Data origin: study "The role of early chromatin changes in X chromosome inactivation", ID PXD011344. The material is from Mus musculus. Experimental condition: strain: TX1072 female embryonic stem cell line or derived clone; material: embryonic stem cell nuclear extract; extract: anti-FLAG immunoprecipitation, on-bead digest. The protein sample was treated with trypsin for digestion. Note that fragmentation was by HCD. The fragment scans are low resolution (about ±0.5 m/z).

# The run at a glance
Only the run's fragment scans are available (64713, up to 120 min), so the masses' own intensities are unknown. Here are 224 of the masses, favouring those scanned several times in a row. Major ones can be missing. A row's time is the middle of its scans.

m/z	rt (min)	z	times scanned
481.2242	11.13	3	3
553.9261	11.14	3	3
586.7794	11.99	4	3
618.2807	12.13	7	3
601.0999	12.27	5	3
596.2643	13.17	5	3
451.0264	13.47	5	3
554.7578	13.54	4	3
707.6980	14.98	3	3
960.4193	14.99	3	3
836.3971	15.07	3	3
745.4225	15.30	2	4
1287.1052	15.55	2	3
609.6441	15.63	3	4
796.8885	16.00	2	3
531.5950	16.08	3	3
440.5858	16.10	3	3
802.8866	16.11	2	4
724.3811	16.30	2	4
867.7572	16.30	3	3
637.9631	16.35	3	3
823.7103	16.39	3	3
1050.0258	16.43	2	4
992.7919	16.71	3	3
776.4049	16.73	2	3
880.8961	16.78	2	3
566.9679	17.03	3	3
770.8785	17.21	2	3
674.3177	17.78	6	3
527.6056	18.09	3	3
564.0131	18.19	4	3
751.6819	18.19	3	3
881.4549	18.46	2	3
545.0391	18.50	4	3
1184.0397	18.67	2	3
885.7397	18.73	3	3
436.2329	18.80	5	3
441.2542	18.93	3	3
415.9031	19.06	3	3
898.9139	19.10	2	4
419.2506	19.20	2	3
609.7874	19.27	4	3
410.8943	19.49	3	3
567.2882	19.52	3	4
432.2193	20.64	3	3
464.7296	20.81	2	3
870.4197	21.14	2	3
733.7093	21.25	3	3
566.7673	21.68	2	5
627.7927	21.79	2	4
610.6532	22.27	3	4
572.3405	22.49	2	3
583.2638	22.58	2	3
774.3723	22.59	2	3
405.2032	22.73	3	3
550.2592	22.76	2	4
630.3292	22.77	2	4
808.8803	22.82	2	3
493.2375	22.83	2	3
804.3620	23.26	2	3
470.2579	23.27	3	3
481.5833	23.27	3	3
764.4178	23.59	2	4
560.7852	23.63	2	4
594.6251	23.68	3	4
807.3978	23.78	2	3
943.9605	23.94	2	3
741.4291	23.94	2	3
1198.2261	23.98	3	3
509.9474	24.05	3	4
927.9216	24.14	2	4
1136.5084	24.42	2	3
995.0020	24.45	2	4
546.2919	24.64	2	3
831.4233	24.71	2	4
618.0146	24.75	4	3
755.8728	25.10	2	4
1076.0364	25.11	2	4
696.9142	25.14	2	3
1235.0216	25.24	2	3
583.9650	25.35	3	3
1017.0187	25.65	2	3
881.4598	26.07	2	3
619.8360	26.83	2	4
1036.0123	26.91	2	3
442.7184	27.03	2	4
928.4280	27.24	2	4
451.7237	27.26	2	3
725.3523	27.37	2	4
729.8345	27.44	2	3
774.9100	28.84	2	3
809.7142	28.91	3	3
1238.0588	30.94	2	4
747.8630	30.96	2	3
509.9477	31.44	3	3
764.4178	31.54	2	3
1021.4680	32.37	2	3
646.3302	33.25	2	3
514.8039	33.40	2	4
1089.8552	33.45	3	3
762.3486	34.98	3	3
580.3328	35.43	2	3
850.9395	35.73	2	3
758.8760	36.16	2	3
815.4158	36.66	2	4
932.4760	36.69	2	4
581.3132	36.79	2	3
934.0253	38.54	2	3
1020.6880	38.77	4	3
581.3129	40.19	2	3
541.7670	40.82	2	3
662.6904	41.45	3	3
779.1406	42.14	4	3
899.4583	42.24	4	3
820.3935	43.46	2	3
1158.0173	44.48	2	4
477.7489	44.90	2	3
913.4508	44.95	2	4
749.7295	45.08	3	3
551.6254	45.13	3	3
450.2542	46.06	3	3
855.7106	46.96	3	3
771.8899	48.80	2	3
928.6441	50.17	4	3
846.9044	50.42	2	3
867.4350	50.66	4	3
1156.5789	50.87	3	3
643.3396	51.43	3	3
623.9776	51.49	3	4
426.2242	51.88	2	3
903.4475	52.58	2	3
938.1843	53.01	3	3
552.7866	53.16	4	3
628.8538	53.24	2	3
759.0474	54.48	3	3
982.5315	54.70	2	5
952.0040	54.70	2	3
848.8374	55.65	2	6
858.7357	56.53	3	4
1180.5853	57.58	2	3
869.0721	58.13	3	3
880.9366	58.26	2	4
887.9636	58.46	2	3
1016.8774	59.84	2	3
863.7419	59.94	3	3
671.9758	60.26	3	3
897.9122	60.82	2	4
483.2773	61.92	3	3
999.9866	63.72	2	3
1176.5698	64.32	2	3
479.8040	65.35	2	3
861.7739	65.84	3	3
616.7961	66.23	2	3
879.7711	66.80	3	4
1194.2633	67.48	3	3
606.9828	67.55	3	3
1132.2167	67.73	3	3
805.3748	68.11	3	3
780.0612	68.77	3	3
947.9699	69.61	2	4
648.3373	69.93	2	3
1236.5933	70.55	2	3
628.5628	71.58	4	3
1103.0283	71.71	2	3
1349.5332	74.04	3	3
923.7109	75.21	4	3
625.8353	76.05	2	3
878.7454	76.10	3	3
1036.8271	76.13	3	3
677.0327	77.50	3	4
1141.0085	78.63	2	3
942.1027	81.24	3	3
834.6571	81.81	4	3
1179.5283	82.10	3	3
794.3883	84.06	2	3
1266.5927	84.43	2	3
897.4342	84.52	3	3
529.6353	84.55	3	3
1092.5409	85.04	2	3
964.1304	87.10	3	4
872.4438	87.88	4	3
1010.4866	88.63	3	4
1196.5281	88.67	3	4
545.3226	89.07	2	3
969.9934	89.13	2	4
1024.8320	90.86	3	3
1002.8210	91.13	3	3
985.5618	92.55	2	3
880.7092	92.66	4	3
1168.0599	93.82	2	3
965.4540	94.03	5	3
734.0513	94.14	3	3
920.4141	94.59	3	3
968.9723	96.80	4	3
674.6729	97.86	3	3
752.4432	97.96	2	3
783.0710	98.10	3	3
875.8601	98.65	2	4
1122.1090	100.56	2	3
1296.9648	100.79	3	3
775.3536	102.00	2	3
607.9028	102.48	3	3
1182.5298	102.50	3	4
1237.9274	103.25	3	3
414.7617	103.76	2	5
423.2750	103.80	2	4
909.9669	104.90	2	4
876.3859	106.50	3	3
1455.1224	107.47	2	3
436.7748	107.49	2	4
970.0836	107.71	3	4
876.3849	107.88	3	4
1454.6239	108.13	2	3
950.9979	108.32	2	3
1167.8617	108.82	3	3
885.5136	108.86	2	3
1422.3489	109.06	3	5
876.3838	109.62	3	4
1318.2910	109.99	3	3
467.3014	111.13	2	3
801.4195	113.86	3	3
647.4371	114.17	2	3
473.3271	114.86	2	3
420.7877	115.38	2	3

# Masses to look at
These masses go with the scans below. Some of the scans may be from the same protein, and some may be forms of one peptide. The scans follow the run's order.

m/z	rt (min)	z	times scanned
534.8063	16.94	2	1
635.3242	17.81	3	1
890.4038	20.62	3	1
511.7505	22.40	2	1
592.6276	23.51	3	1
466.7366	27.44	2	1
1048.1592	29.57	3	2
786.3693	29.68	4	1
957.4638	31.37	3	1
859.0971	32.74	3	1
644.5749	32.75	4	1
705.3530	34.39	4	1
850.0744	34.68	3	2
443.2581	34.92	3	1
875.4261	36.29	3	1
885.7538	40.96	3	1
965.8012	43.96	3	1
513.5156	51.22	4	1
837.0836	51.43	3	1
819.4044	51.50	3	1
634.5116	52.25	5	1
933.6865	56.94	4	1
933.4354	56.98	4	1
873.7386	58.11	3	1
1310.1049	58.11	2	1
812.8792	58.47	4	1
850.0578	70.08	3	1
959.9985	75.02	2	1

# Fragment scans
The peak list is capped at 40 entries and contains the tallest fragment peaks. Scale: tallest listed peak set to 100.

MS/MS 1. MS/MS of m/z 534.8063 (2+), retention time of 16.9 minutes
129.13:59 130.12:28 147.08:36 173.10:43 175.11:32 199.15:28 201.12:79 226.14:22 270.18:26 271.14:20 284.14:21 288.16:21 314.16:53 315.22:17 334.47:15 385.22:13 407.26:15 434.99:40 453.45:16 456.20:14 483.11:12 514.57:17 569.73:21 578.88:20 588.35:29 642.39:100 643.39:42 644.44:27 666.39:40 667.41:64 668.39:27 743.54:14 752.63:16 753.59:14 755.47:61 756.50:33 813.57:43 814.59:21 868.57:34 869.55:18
Ions assigned:
- 147.08: y1 +K
- 284.14: y2 +H
- 385.22: y3 +T
- 642.39: y6 +GSL
- 755.47: y7 +I
- 868.57: y8 +L
- 434.99: y8 2+
- 201.12: b2 +AE
- 314.16: b3 +L
- 129.13: y1-H2O
- 666.39: b7-H2O
- 173.10: a2
- 643.39: y6 13C
- 756.50: y7 13C
- 869.55: y8 13C
Plausible peptides:
1) AELIGSLTHK | almost certain
Source protein: Protein Shroom3 (Shroom3, Q9QXN0)

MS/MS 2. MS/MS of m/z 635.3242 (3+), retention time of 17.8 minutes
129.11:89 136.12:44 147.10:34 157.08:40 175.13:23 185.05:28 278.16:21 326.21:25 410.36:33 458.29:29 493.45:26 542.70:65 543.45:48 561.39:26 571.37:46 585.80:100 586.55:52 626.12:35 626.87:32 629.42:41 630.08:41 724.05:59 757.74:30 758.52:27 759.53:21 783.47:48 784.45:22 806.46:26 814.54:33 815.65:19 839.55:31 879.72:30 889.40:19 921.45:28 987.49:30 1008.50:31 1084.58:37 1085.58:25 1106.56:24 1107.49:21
Ions assigned:
- 147.10: y1 +K
- 806.46: y7
- 921.45: y8 +D
- 1008.50: y9 +S
- 561.39: y10 2+ +L
- 724.05: y13 2+ +PLD
- 458.29: b4
- 278.16: b5 2+ +P
- 783.47: b7 +LD
- 129.11: y1-H2O
- 879.72: b16 2+ or y16-H2O 2+
- 629.42: precursor-H2O 3+
- 784.45: b7 13C
Plausible peptides:
1) KESLPLDLSDDQSNSKK | almost certain
Source protein: Nuclear valosin-containing protein-like (Nvl, Q9DBY8)

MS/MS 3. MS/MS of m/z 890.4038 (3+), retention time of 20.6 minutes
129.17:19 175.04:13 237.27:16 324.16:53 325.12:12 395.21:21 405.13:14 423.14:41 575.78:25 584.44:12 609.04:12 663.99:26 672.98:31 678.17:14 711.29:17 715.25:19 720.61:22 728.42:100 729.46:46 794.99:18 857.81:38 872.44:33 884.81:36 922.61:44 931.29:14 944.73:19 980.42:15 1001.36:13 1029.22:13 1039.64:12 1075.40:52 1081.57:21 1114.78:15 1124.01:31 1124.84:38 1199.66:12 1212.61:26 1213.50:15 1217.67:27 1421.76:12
Ions assigned:
- 728.42: y7
- 980.42: y9 +AT(ph)
- 1081.57: y10 +T
- 1212.61: y11 +M
- 1075.40: y21 2+
- 1124.01: y22 2+ +P
- 324.16: b3 +EGH
- 423.14: b4 +V
- 609.04: b13 2+
- 672.98: b14 2+ +Q
- 794.99: b16 2+ +IM
- 129.17: y1-H2O
- 1124.84: y23-H3PO4 2+
- 405.13: b4-H2O
- 720.61: b15-H2O 2+
- 922.61: b19-H3PO4 2+
- 1217.67: b24-H2O 2+
- 395.21: a4
- 857.81: precursor-H3PO4 3+
- 884.81: precursor-H2O 3+
- 1213.50: y11 13C
Plausible peptides:
1) EGHVPGAAHSEGSQIMTAT(ph)PPQTSAK | highly likely
Source protein: Protein Shroom3 (Shroom3, Q9QXN0)

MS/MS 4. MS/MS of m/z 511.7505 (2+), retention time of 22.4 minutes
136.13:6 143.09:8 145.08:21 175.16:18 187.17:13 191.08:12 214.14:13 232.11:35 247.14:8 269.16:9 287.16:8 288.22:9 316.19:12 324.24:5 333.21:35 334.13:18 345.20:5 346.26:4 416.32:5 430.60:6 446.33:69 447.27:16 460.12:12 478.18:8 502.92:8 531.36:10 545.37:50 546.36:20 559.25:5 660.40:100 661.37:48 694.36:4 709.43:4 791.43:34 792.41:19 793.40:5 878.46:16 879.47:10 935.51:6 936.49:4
Ions assigned:
- 175.16: y1 +R
- 333.21: y3 +SA
- 446.33: y4 +I
- 545.37: y5 +V
- 660.40: y6 +D
- 791.43: y7 +M
- 878.46: y8 +S
- 935.51: y9 +G
- 145.08: b2 +SG
- 232.11: b3 +S
- 478.18: b5 +MD
- 316.19: y3-NH3
- 214.14: b3-H2O
- 345.20: b4-H2O
- 460.12: b5-H2O
- 559.25: b6-H2O
- 502.92: precursor-H2O 2+
- 447.27: y4 13C
- 546.36: y5 13C
- 661.37: y6 13C
- 792.41: y7 13C
- 879.47: y8 13C
- 936.49: y9 13C
Plausible peptides:
1) SGSMDVISAR | almost certain
Source protein: Protein Shroom3 (Shroom3, Q9QXN0)

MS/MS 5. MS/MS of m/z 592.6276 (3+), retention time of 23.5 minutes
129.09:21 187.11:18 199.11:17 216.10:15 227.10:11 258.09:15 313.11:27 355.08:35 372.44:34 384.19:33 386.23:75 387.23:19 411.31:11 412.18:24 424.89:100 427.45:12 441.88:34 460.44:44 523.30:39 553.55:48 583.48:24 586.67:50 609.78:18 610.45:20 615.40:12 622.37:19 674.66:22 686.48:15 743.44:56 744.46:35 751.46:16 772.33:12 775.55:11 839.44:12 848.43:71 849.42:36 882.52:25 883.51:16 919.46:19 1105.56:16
Ions assigned:
- 386.23: y4
- 523.30: y5 +H
- 622.37: y6 +V
- 751.46: y7 +E
- 848.43: y8 +P
- 424.89: y8 2+
- 919.46: y9 +A
- 460.44: y9 2+
- 1105.56: y11 +GE
- 553.55: y11 2+
- 609.78: y12 2+ +L
- 674.66: y13 2+ +E
- 216.10: b2 +QS
- 199.11: b2-NH3
- 313.11: b3-NH3
- 412.18: b4-NH3
- 839.44: b8-H2O
- 586.67: precursor-H2O 3+
- 387.23: y4 13C
- 849.42: y8 13C
Plausible peptides:
1) QSNVELGEAPEVHPGGR | almost certain
Source protein: a variant or close relative of Protein Shroom3 (Shroom3, Q9QXN0)

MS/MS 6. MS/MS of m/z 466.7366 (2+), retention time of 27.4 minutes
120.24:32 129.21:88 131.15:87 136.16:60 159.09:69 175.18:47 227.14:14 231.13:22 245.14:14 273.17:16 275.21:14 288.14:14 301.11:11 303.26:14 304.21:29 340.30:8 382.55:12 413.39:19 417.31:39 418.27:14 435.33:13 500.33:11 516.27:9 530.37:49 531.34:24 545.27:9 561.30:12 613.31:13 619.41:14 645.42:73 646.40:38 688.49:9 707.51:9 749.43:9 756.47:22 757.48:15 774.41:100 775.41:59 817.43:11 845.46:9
Ions assigned:
- 175.18: y1 +R
- 304.21: y2 +E
- 417.31: y3 +L
- 530.37: y4 +L
- 645.42: y5 +D
- 774.41: y6 +E
- 845.46: y7 +A
- 159.09: b2 +SA
- 288.14: b3 +E
- 516.27: b5 +DL
- 756.47: y6-H2O
- 131.15: a2
- 418.27: y3 13C
- 646.40: y5 13C
- 775.41: y6 13C
Plausible peptides:
1) SAEDLLER | almost certain
Source protein: Protein Shroom3 (Shroom3, Q9QXN0)

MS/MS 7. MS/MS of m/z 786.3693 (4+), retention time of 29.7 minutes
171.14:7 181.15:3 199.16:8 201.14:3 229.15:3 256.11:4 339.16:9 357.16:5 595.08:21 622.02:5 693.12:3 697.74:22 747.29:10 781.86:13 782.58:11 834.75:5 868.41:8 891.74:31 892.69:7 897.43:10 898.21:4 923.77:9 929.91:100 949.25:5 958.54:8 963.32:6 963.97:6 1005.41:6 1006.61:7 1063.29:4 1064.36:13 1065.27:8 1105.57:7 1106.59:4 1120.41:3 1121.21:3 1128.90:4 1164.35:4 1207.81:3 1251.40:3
Ions assigned:
- 958.54: y8
- 1105.57: y9 +F
- 622.02: y10 2+ +H
- 891.74: y16 2+
- 595.08: y16 3+
- 949.25: y17 2+ +D
- 1006.61: y18 2+ +D
- 1063.29: y19 2+ +L
- 1164.35: y21 2+ +SD
- 1207.81: y22 2+ +S
- 1251.40: y23 2+ +S
- 868.41: y24 3+ +T
- 897.43: y25 3+ +S
- 929.91: y26 3+ +P
- 963.32: y27 3+ +T
- 256.11: b3 +TGP
- 357.16: b4 +T
- 339.16: b4-H2O
- 781.86: precursor-H2O 4+
- 1106.59: y9 13C
Plausible peptides:
1) TGPTPSTSSSDLDDPKAGSVHFSESTEHLR | almost certain
Source protein: Protein Shroom3 (Shroom3, Q9QXN0)

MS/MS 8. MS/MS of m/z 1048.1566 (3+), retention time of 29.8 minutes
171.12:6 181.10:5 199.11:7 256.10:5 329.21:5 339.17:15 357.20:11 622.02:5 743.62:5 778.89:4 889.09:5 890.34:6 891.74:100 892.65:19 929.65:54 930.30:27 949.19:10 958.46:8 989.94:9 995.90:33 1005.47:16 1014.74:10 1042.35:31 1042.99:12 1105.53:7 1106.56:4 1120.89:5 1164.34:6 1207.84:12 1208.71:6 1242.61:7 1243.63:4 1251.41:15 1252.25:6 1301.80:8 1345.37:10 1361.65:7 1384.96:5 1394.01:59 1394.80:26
Same neutral mass as scan 7, at another charge and at about the same time. Recurring here: scan 7's y9, y10 2+, y16 2+, y17 2+, y21 2+, y22 2+, y23 2+ and y26 3+.
Ions assigned:
- 958.46: y8
- 1105.53: y9 +F
- 1242.61: y10 +H
- 622.02: y10 2+
- 743.62: y13 2+ +GSV
- 778.89: y14 2+ +A
- 891.74: y16 2+ +PK
- 949.19: y17 2+ +D
- 1120.89: y20 2+ +DLD
- 1164.34: y21 2+ +S
- 1207.84: y22 2+ +S
- 1251.41: y23 2+ +S
- 1301.80: y24 2+ +T
- 1345.37: y25 2+ +S
- 1394.01: y26 2+ +P
- 929.65: y26 3+
- 995.90: y28 3+ +PT
- 1014.74: y29 3+ +G
- 256.10: b3 +TGP
- 357.20: b4 +T
- 1361.65: b14
- 339.17: b4-H2O
- 329.21: a4
- 1042.35: precursor-H2O 3+
- 1106.56: y9 13C
- 1243.63: y10 13C
Plausible peptides:
1) TGPTPSTSSSDLDDPKAGSVHFSESTEHLR | almost certain
Source protein: Protein Shroom3 (Shroom3, Q9QXN0)

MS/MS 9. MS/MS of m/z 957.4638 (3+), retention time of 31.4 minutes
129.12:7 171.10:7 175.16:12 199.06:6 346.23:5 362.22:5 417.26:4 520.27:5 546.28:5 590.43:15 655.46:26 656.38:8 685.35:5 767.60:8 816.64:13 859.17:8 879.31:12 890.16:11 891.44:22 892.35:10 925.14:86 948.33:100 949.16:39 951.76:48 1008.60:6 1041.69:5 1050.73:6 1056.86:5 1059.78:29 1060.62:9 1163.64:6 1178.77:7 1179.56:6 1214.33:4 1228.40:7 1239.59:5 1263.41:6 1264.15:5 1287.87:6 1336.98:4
Ions assigned:
- 362.22: y3 +KSK
- 655.46: y6 +PPV
- 816.64: y14 2+
- 1041.69: y18 2+
- 1263.41: y22 2+
- 1336.98: y23 2+ +F
- 199.06: b2 +TP
- 346.23: b3 +F
- 417.26: b4 +A
- 546.28: b5 +E
- 520.27: b9 2+
- 1239.59: b11 +TV
- 129.12: y1-H2O
- 767.60: y14-H3PO4 2+
- 1056.86: y19-H3PO4 2+
- 1178.77: y21-H3PO4 2+
- 1214.33: y22-H3PO4 2+
- 1287.87: y23-H3PO4 2+
- 1059.78: b19-H3PO4 2+
- 171.10: a2
- 891.44: y23 3+ or y24-H3PO4 3+
- 925.14: precursor-H3PO4 3+
- 951.76: precursor-H2O 3+
- 656.38: y6 13C
Plausible peptides:
1) TPFAEDQLHTVPERSPENS(ph)PPVKSK | about even
2) TPFAEDQLHTVPERS(ph)PENSPPVKSK | less likely
The site of the modification is ambiguous.
Source protein: Protein Shroom3 (Shroom3, Q9QXN0)

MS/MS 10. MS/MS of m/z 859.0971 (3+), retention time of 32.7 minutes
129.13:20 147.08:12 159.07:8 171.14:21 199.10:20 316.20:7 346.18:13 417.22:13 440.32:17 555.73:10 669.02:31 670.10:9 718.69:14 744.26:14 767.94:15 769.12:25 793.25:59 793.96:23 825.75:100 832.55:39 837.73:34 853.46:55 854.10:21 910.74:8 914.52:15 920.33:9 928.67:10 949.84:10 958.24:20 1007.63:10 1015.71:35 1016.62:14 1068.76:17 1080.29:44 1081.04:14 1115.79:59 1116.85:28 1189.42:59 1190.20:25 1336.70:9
Ions assigned:
- 147.08: y1 +K
- 440.32: y4 +PPV
- 555.73: y10 2+
- 718.69: y13 2+ +VPE
- 769.12: y14 2+ +T
- 837.73: y15 2+ +H
- 958.24: y17 2+ +QL
- 1015.71: y18 2+ +D
- 1080.29: y19 2+ +E
- 1115.79: y20 2+ +A
- 744.26: y20 3+
- 1189.42: y21 2+ +F
- 793.25: y21 3+
- 825.75: y22 3+ +P
- 199.10: b2 +TP
- 346.18: b3 +F
- 417.22: b4 +A
- 1068.76: b19 2+
- 129.13: y1-H2O
- 171.14: a2
- 669.02: y12 2+ or b12 2+
- 1336.70: y12 or b12
- 853.46: precursor-H2O 3+
Plausible peptides:
1) TPFAEDQLHTVPERSPENSPPVK | almost certain
Source protein: Protein Shroom3 (Shroom3, Q9QXN0)

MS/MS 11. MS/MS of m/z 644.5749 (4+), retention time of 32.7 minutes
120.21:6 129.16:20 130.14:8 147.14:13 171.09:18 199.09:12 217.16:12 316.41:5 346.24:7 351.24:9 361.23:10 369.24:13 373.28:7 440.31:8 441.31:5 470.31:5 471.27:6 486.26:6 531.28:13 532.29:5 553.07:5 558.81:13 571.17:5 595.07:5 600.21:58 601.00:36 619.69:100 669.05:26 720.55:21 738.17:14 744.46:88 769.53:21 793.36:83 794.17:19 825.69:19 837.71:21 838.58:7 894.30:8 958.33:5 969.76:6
The same neutral mass as scan 10, in a different charge state and at about the same time. Recurring here: that scan's b3, y1, y4, y15 2+, y17 2+, y20 3+, y21 3+ and y22 3+.
Ions assigned:
- 147.14: y1 +K
- 440.31: y4 +PPV
- 837.71: y15 2+
- 558.81: y15 3+
- 894.30: y16 2+ +L
- 958.33: y17 2+ +Q
- 720.55: y19 3+ +ED
- 744.46: y20 3+ +A
- 793.36: y21 3+ +F
- 825.69: y22 3+ +P
- 199.09: b2 +TP
- 346.24: b3 +F
- 129.16: y1-H2O
- 171.09: a2
- 669.05: y12 2+ or b12 2+
- 120.21: Imm-F
Plausible peptides:
1) TPFAEDQLHTVPERSPENSPPVK | almost certain
Source protein: Protein Shroom3 (Shroom3, Q9QXN0)

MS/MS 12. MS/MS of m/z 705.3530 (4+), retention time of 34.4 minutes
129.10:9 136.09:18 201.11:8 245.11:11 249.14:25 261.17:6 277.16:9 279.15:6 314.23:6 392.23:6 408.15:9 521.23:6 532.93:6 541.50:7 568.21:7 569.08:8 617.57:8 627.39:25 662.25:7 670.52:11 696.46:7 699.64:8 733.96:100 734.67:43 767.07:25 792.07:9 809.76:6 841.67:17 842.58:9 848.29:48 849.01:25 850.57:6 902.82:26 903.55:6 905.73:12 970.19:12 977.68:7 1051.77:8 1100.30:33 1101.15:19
Ions assigned:
- 541.50: y10 2+
- 670.52: y12 2+ +EE
- 792.07: y14 2+ +QD
- 841.67: y15 2+ +V
- 905.73: y16 2+ +K
- 970.19: y17 2+ +E
- 1100.30: y19 2+ +PY
- 733.96: y19 3+
- 848.29: y22 3+ +DEV
- 902.82: y23 3+ +Y
- 277.16: b2 +IY
- 392.23: b3 +D
- 521.23: b4 +E
- 261.17: b4 2+
- 129.10: y1-H2O
- 249.14: a2
- 136.09: Imm-Y
Plausible peptides:
1) IYDEVPYEKVQDEEPQRPTGAQVK | almost certain
Source protein: Actin filament-associated protein 1-like 1 (Afap1l1, Q8BZI0)

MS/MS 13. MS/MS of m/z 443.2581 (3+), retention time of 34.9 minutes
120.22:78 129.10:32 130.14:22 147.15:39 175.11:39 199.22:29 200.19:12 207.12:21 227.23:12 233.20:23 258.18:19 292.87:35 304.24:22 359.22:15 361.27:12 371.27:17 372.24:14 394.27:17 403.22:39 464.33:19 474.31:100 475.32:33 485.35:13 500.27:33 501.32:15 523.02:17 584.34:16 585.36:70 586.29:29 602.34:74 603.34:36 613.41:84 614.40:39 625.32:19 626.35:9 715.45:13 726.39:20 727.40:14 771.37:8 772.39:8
Ions assigned:
- 175.11: y1 +R
- 304.24: y2 +E
- 403.22: y3 +V
- 474.31: y4 +A
- 602.34: y5 +Q
- 715.45: y6 +I
- 258.18: b2 +KE
- 500.27: b4 +EL
- 613.41: b5 +L
- 726.39: b6 +I
- 584.34: y5-H2O
- 359.22: a3
- 475.32: y4 13C
- 603.34: y5 13C
- 614.40: b5 13C
Plausible peptides:
1) KEELLIQAVER | almost certain
Source protein: ESF1 homolog (Esf1, Q3V1V3)

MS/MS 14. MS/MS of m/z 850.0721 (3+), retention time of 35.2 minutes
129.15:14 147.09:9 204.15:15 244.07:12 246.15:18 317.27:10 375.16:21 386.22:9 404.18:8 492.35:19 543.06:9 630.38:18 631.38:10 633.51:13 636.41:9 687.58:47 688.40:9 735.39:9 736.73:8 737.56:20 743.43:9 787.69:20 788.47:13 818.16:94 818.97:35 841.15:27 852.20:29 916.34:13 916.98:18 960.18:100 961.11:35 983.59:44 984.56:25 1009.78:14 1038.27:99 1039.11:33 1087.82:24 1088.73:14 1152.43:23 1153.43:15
Ions assigned:
- 852.20: y16 2+
- 916.34: y17 2+ +E
- 960.18: y18 2+ +S
- 1009.78: y19 2+ +V
- 1038.27: y20 2+ +G
- 1087.82: y21 2+ +V
- 1152.43: y22 2+ +E
- 246.15: b2 +MN
- 375.16: b3 +E
- 630.38: b6 +VGV
- 687.58: y13 2+ or b13 2+
- 787.69: y15 2+ or b15 2+
Plausible peptides:
1) MNEVGVSEEAEPTPCGPPRPAQPR | highly likely
Source protein: Protein Shroom3 (Shroom3, Q9QXN0)

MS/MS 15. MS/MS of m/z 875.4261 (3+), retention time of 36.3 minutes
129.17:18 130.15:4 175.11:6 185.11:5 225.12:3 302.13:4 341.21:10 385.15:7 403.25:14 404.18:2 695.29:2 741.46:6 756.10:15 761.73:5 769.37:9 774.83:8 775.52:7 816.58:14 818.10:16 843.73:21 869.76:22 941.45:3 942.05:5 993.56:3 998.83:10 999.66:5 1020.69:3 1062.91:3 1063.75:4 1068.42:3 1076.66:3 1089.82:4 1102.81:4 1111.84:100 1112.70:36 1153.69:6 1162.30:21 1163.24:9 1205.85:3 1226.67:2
Ions assigned:
- 175.11: y1 +R
- 756.10: y14 2+
- 941.45: y17 2+ +LEE
- 998.83: y18 2+ +N
- 1062.91: y19 2+ +E
- 1111.84: y20 2+ +P
- 1162.30: y21 2+ +T
- 818.10: y22 3+ +K
- 302.13: b2 +(ac)-MK
- 403.25: b3 +T
- 385.15: b3-H2O
- 869.76: precursor-H2O 3+
- 404.18: b3 13C
Plausible peptides:
1) (ac)-MKTPENLEEPSATPNPSRTPTER | highly likely
Source protein: Protein Shroom3 (Shroom3, Q9QXN0)

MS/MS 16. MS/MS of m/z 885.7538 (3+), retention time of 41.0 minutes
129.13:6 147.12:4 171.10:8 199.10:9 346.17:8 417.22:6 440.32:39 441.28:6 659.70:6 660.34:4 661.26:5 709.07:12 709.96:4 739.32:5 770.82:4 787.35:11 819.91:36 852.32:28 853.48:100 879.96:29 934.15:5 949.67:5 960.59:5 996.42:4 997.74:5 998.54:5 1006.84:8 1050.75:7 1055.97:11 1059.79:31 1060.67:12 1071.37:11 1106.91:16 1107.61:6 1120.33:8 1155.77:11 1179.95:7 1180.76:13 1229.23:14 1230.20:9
Compared with scan 11, the neutral mass is about 79.97 Da heavier. The peaks in common include scan 11's b2, b3, y1 and y4. Shifted by that mass, divided by the ion's charge: scan 11's y16 2+ to 934.15, y20 3+ to 770.82, y21 3+ to 819.91, y22 3+ to 852.32.
Ions assigned:
- 147.12: y1 +K
- 440.32: y4 +PPV
- 709.07: y12 2+
- 934.15: y16 2+
- 1055.97: y18 2+ +DQ
- 1120.33: y19 2+ +E
- 1155.77: y20 2+ +A
- 770.82: y20 3+
- 1229.23: y21 2+ +F
- 819.91: y21 3+
- 852.32: y22 3+ +P
- 199.10: b2 +TP
- 346.17: b3 +F
- 417.22: b4 +A
- 661.26: b6 +ED
- 129.13: y1-H2O
- 1006.84: y18-H3PO4 2+
- 1071.37: y19-H3PO4 2+
- 1106.91: y20-H3PO4 2+
- 1179.95: y21-H3PO4 2+
- 787.35: y21-H3PO4 3+
- 1059.79: b19-H3PO4 2+
- 171.10: a2
- 853.48: precursor-H3PO4 3+
- 879.96: precursor-H2O 3+
- 441.28: y4 13C
Plausible peptides:
1) TPFAEDQLHTVPERSPENS(ph)PPVK | more likely than not
2) TPFAEDQLHTVPERS(ph)PENSPPVK | less likely
The site of the modification is ambiguous.
Source protein: Protein Shroom3 (Shroom3, Q9QXN0)

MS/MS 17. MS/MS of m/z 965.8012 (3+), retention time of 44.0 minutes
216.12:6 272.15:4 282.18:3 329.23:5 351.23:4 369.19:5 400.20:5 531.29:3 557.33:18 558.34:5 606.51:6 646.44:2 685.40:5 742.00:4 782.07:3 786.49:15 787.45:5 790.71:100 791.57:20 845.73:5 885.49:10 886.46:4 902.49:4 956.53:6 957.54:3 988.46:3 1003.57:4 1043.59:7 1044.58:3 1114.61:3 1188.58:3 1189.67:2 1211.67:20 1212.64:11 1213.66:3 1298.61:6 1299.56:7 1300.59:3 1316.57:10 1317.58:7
Ions assigned:
- 272.15: y2 +PR
- 557.33: y5 +PTS
- 685.40: y6 +Q
- 786.49: y7 +T
- 885.49: y8 +V
- 956.53: y9 +A
- 1043.59: y10 +S
- 1114.61: y11 +A
- 1211.67: y12 +P
- 606.51: y12 2+
- 742.00: y15 2+ +PSS
- 790.71: y16 2+ +P
- 216.12: b2 +SQ
- 329.23: b3 +L
- 400.20: b4 +A
- 531.29: b5 +M
- 646.44: b6 +D
- 902.49: b8 +QQ
- 1003.57: b9 +T
- 1188.58: b11 +GQ
- 1316.57: b12 +Q
- 1299.56: b12-NH3
- 558.34: y5 13C
- 787.45: y7 13C
- 886.46: y8 13C
- 957.54: y9 13C
- 1044.58: y10 13C
- 1189.67: b11 13C
- 1212.64: y12 13C
- 1300.59: b12-NH3 13C
- 1317.58: b12 13C
Plausible peptides:
1) SQLAMDQQTGQQPPSSPASAVTQPTSPR | almost certain
Source protein: Protein Shroom3 (Shroom3, Q9QXN0)

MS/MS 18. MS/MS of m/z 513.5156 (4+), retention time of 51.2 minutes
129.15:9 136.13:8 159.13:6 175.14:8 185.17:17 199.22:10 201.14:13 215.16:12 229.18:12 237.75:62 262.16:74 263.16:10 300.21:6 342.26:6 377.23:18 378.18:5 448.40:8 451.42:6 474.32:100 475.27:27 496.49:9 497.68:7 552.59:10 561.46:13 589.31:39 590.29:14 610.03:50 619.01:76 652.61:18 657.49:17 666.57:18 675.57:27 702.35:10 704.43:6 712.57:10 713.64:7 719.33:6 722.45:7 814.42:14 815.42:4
Ions assigned:
- 175.14: y1 +R
- 262.16: y2 +S
- 377.23: y3 +D
- 474.32: y4 +P
- 237.75: y4 2+
- 589.31: y5 +D
- 702.35: y6 +L
- 342.26: b3 +EIV
- 722.45: b6 +HQD
- 561.46: b10 2+
- 619.01: b11 2+ +D
- 675.57: b12 2+ +I
- 704.43: b6-H2O
- 610.03: b11-H2O 2+
- 666.57: b12-H2O 2+
- 215.16: a2
- 378.18: y3 13C
- 475.27: y4 13C
Plausible peptides:
1) EIVHQDKSLADILDPDSR | almost certain
Source protein: Protein Shroom3 (Shroom3, Q9QXN0)

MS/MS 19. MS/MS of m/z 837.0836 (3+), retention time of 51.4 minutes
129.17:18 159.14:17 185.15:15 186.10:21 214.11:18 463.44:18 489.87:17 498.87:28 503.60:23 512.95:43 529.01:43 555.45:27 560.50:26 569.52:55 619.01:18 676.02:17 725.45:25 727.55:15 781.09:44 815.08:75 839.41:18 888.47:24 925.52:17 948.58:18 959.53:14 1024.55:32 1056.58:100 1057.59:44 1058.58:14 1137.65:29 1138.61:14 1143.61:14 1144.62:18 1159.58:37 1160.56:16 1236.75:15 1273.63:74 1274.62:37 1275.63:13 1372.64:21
Ions assigned:
- 725.45: y7
- 888.47: y8 +Y
- 959.53: y9 +A
- 1056.58: y10 +P
- 529.01: y10 2+
- 1159.58: y11 +C
- 1273.63: y12 +N
- 1372.64: y13 +V
- 159.14: b2 +AS
- 925.52: b9
- 463.44: b9 2+
- 1024.55: b10 +V
- 512.95: b10 2+
- 1137.65: b11 +L
- 569.52: b11 2+
- 1236.75: b12 +V
- 619.01: b12 2+
- 676.02: b13 2+ +N
- 727.55: b14 2+ +C
- 129.17: y1-H2O
- 560.50: b11-H2O 2+
- 1057.59: y10 13C
- 1138.61: b11 13C
- 1160.56: y11 13C
- 1274.62: y12 13C
Plausible peptides:
1) ASDHKEAVSVLVNCPAYYSVSAAK | highly likely
Source protein: Protein Shroom3 (Shroom3, Q9QXN0)

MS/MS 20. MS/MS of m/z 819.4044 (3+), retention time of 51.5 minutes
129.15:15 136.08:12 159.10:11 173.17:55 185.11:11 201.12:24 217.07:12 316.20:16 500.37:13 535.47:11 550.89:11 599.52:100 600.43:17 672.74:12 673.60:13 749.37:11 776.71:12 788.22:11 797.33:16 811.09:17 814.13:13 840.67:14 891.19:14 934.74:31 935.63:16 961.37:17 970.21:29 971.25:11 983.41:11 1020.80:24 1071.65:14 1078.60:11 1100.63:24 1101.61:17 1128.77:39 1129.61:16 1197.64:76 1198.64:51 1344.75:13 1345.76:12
Ions assigned:
- 1100.63: y10
- 550.89: y10 2+
- 1197.64: y11 +P
- 599.52: y11 2+
- 1344.75: y12 +F
- 672.74: y12 2+
- 840.67: y15 2+ +TAY
- 891.19: y16 2+ +T
- 934.74: y17 2+ +S
- 970.21: y18 2+ +A
- 1020.80: y19 2+ +T
- 1128.77: y21 2+ +DT
- 201.12: b2 +SL
- 316.20: b3 +D
- 129.15: y1-H2O
- 500.37: b5-H2O
- 173.17: a2
- 749.37: a8
- 136.08: Imm-Y
- 1101.61: y10 13C
- 1198.64: y11 13C
- 1345.76: y12 13C
Plausible peptides:
1) SLDTTASTTAYFPPGATLNDREK | almost certain
Source protein: DnaJ homolog subfamily C member 10 (Dnajc10, Q9DC23)

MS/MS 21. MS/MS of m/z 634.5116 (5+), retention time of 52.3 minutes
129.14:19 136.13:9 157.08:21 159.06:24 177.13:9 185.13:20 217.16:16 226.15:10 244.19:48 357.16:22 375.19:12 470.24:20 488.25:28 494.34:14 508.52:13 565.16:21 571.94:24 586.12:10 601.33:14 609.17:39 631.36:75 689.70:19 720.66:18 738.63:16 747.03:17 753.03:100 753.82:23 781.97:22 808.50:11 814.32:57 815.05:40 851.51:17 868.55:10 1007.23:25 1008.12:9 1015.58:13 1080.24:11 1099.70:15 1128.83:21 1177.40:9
Ions assigned:
- 244.19: y2 +PK
- 494.34: y4 +LH
- 609.17: y5 +D
- 868.55: y7 +MK
- 1015.58: y8 +F
- 508.52: y8 2+
- 1080.24: y18 2+
- 720.66: y18 3+
- 1128.83: y19 2+ +P
- 753.03: y19 3+
- 781.97: y20 3+ +S
- 814.32: y21 3+ +P
- 488.25: b5
- 601.33: b6 +L
- 129.14: y1-H2O
- 226.15: y2-H2O
- 851.51: y7-NH3
- 470.24: b5-H2O
- 136.13: Imm-Y
Plausible peptides:
1) ISESALQPSPPPRGDYDDEVFMKDLHPK | highly likely
Source protein: Protein Shroom3 (Shroom3, Q9QXN0)

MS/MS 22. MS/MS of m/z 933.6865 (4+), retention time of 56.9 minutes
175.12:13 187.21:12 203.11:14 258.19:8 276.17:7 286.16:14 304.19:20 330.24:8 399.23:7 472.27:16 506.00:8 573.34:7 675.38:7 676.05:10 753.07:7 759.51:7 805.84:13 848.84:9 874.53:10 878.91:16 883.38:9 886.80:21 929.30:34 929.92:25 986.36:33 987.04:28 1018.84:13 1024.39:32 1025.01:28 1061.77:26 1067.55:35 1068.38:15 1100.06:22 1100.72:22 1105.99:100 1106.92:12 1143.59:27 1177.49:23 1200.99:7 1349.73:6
Ions assigned:
- 472.27: y4
- 573.34: y5 +T
- 759.51: y7 +SV
- 506.00: y9 2+ +HN
- 1349.73: y12 +PLE
- 675.38: y12 2+
- 753.07: y20 3+
- 805.84: y22 3+ +AS
- 848.84: y23 3+ +E
- 886.80: y24 3+ +N
- 986.36: y27 3+ +GNQ
- 1024.39: y28 3+ +N
- 1105.99: y30 3+ +DE
- 1143.59: y31 3+ +L
- 1200.99: y33 3+ +AT
- 203.11: b2 +MA
- 304.19: b3 +T
- 258.19: y2-H2O
- 286.16: b3-H2O
- 399.23: b4-H2O
- 175.12: a2
Plausible peptides:
1) MATLDENGNQNEASRPGFAFCQPLEHNSVTPVEK isolated at M+1 | more likely than not
2) MATLDEN(deam)GNQNEASRPGFAFCQPLEHNSVTPVEK | less likely
Source protein: Protein Shroom3 (Shroom3, Q9QXN0), if the peptide is right

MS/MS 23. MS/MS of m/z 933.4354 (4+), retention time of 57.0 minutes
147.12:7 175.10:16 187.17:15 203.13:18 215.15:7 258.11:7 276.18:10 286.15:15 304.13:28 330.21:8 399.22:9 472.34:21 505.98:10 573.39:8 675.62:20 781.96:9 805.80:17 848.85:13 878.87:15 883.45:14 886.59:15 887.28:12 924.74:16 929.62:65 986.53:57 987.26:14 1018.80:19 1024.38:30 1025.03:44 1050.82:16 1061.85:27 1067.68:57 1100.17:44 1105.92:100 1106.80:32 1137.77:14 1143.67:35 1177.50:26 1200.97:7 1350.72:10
Ions assigned:
- 147.12: y1 +K
- 276.18: y2 +E
- 472.34: y4 +PV
- 573.39: y5 +T
- 505.98: y9 2+
- 675.62: y12 2+ +PLE
- 1050.82: y19 2+
- 781.96: y21 3+ +SR
- 805.80: y22 3+ +A
- 848.85: y23 3+ +E
- 886.59: y24 3+ +N
- 986.53: y27 3+ +GNQ
- 1024.38: y28 3+ +N
- 1105.92: y30 3+ +DE
- 1143.67: y31 3+ +L
- 1200.97: y33 3+ +AT
- 203.13: b2 +MA
- 304.13: b3 +T
- 258.11: y2-H2O
- 286.15: b3-H2O
- 399.22: b4-H2O
- 175.10: a2
Plausible peptides:
1) MATLDENGNQNEASRPGFAFCQPLEHNSVTPVEK | almost certain
Source protein: Protein Shroom3 (Shroom3, Q9QXN0)

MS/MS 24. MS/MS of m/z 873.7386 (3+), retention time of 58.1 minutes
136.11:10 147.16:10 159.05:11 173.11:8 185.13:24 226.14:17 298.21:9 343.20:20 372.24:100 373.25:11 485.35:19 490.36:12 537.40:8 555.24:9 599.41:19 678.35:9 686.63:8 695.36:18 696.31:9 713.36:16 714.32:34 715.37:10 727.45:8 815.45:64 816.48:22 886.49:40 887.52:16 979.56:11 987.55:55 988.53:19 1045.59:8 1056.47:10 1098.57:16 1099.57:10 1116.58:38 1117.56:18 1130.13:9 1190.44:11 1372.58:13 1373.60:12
Ions assigned:
- 147.16: y1 +K
- 372.24: y3 +PQ
- 485.35: y4 +L
- 599.41: y5 +N
- 714.32: y6 +D
- 815.45: y7 +T
- 886.49: y8 +A
- 987.55: y9 +T
- 1116.58: y10 +E
- 343.20: b4
- 713.36: b7 +PSW
- 1056.47: b10 +SQQ
- 1098.57: y10-H2O
- 678.35: y13-H2O 2+
- 1130.13: y21-H2O 2+
- 695.36: b7-H2O
- 1372.58: b14-H2O
- 373.25: y3 13C
- 696.31: b7-H2O 13C
- 715.37: y6 13C
- 816.48: y7 13C
- 887.52: y8 13C
- 988.53: y9 13C
- 1117.56: y10 13C
- 1373.60: b14-H2O 13C
Plausible peptides:
1) GTPSPSWSQQCSGSLETATDNLPQK | almost certain
Source protein: Protein Shroom3 (Shroom3, Q9QXN0)

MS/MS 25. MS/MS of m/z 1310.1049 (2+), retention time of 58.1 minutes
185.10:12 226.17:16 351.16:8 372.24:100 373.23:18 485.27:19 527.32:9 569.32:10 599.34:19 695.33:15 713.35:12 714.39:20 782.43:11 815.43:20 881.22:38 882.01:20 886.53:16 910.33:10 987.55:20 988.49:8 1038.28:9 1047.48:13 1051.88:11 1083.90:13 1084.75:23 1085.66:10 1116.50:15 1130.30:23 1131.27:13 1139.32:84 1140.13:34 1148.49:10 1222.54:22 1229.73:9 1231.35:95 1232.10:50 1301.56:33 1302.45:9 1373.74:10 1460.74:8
The same neutral mass as scan 24, in a different charge state and at about the same time. The peaks in common include that scan's y3, y4, y5, y6, y7, y8, y9 and y10.
Ions assigned:
- 372.24: y3 +PQK
- 485.27: y4 +L
- 599.34: y5 +N
- 714.39: y6 +D
- 815.43: y7 +T
- 886.53: y8 +A
- 987.55: y9 +T
- 1116.50: y10 +E
- 1229.73: y11 +L
- 1373.74: y13 +GS
- 1460.74: y14 +S
- 1047.48: y19 2+
- 1139.32: y21 2+ +PS
- 1231.35: y23 2+ +PS
- 527.32: b6
- 713.35: b7 +W
- 695.33: b7-H2O
- 782.43: b8-H2O or y15 2+
- 910.33: b9-H2O or y17 2+
- 1301.56: precursor-H2O 2+
- 373.23: y3 13C
- 988.49: y9 13C
Plausible peptides:
1) GTPSPSWSQQCSGSLETATDNLPQK | almost certain
Source protein: Protein Shroom3 (Shroom3, Q9QXN0)

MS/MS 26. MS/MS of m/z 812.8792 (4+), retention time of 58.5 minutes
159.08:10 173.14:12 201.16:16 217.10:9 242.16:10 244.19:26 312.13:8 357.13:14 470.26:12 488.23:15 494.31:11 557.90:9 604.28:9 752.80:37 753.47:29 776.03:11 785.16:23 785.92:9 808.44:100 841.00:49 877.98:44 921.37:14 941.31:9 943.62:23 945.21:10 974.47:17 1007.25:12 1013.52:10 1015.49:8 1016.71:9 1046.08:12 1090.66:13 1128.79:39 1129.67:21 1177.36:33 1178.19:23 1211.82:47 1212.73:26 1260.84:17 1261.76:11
Ions assigned: nothing assigned
Plausible peptides: unassigned

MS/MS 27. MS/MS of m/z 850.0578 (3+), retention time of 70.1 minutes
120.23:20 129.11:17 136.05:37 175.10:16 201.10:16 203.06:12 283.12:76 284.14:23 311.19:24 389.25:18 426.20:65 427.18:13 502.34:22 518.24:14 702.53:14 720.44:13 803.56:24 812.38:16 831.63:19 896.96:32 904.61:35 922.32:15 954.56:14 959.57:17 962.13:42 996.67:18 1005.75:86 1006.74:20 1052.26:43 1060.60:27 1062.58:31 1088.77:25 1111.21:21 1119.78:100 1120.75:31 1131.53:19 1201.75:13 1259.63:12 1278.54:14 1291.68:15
Ions assigned:
- 389.25: y3 +NQK
- 502.34: y4 +L
- 959.57: y8
- 1088.77: y9 +E
- 702.53: y12 2+ +LSD
- 803.56: y14 2+ +SD
- 904.61: y16 2+ +SD
- 962.13: y17 2+ +D
- 1005.75: y18 2+ +S
- 1119.78: y20 2+ +DL
- 311.19: b2 +FY
- 426.20: b3 +D
- 1201.75: b21 2+
- 129.11: y1-H2O
- 996.67: y18-H2O 2+
- 283.12: a2
- 136.05: Imm-Y
- 427.18: b3 13C
Plausible peptides:
1) FYDLSDSDSDLSDEESKILNQK | almost certain
Source protein: a variant or close relative of ESF1 homolog (Esf1, Q3V1V3)

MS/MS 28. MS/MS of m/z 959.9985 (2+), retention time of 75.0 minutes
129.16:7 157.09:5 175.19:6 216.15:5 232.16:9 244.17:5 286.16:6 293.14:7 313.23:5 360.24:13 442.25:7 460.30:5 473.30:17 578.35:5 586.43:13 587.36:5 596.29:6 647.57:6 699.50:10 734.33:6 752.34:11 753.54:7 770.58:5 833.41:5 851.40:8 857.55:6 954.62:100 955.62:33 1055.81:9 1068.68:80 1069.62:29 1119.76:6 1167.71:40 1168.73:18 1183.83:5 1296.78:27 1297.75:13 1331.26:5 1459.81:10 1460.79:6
Ions assigned:
- 175.19: y1 +R
- 232.16: y2 +G
- 360.24: y3 +Q
- 473.30: y4 +L
- 586.43: y5 +L
- 699.50: y6 +L
- 770.58: y7 +A
- 857.55: y8 +S
- 954.62: y9 +P
- 1068.68: y10 +N
- 1167.71: y11 +V
- 1296.78: y12 +E
- 1459.81: y13 +Y
- 157.09: b2 +GV
- 244.17: b3 +S
- 460.30: b5 +SE
- 752.34: b7 +YE
- 851.40: b8 +V
- 313.23: b4-H2O
- 442.25: b5-H2O
- 734.33: b7-H2O
- 833.41: b8-H2O
- 129.16: a2
- 216.15: a3
- 587.36: y5 13C
- 955.62: y9 13C
- 1069.62: y10 13C
- 1168.73: y11 13C
- 1297.75: y12 13C
- 1460.79: y13 13C
Plausible peptides:
1) GVSSEYEVNPSALLLQGR | almost certain
Source protein: Protein Shroom3 (Shroom3, Q9QXN0)

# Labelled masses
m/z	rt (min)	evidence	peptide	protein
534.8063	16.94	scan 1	AELIGSLTHK	Shroom3
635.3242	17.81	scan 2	KESLPLDLSDDQSNSKK	Nvl
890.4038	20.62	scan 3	EGHVPGAAHSEGSQIMTAT(ph)PPQTSAK	Shroom3
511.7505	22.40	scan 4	SGSMDVISAR	Shroom3
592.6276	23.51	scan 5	QSNVELGEAPEVHPGGR	a variant or close relative of Shroom3
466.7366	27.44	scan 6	SAEDLLER	Shroom3
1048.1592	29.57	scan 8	TGPTPSTSSSDLDDPKAGSVHFSESTEHLR	Shroom3
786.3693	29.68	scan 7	TGPTPSTSSSDLDDPKAGSVHFSESTEHLR	Shroom3
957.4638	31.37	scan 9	TPFAEDQLHTVPERSPENS(ph)PPVKSK (site uncertain)	Shroom3
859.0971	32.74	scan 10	TPFAEDQLHTVPERSPENSPPVK	Shroom3
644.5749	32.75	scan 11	TPFAEDQLHTVPERSPENSPPVK	Shroom3
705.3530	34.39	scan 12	IYDEVPYEKVQDEEPQRPTGAQVK	Afap1l1
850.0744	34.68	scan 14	MNEVGVSEEAEPTPCGPPRPAQPR	Shroom3
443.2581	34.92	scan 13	KEELLIQAVER	Esf1
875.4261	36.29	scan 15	(ac)-MKTPENLEEPSATPNPSRTPTER	Shroom3
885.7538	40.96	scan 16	TPFAEDQLHTVPERSPENS(ph)PPVK (site uncertain)	Shroom3
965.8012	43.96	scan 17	SQLAMDQQTGQQPPSSPASAVTQPTSPR	Shroom3
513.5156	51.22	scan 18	EIVHQDKSLADILDPDSR	Shroom3
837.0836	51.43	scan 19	ASDHKEAVSVLVNCPAYYSVSAAK	Shroom3
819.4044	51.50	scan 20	SLDTTASTTAYFPPGATLNDREK	Dnajc10
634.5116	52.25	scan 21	ISESALQPSPPPRGDYDDEVFMKDLHPK	Shroom3
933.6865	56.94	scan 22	MATLDENGNQNEASRPGFAFCQPLEHNSVTPVEK isolated at M+1 (uncertain)	Shroom3, if the peptide is right
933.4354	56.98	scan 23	MATLDENGNQNEASRPGFAFCQPLEHNSVTPVEK	Shroom3
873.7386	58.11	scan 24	GTPSPSWSQQCSGSLETATDNLPQK	Shroom3
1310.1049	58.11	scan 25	GTPSPSWSQQCSGSLETATDNLPQK	Shroom3
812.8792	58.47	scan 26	unknown	-
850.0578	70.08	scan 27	FYDLSDSDSDLSDEESKILNQK	a variant or close relative of Esf1
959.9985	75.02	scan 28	GVSSEYEVNPSALLLQGR	Shroom3

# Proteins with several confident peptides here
- Scans 1, 3, 4, 5, 6, 7, 8, 9, 10, 11, 14, 15, 16, 17, 18, 19, 21, 23, 24, 25 and 28: 17 peptides of Protein Shroom3 (Shroom3, Q9QXN0) or of its close relatives. Scan 22 may belong here too.
- Scans 13 and 27: 2 peptides of ESF1 homolog (Esf1, Q3V1V3) or of its close relatives.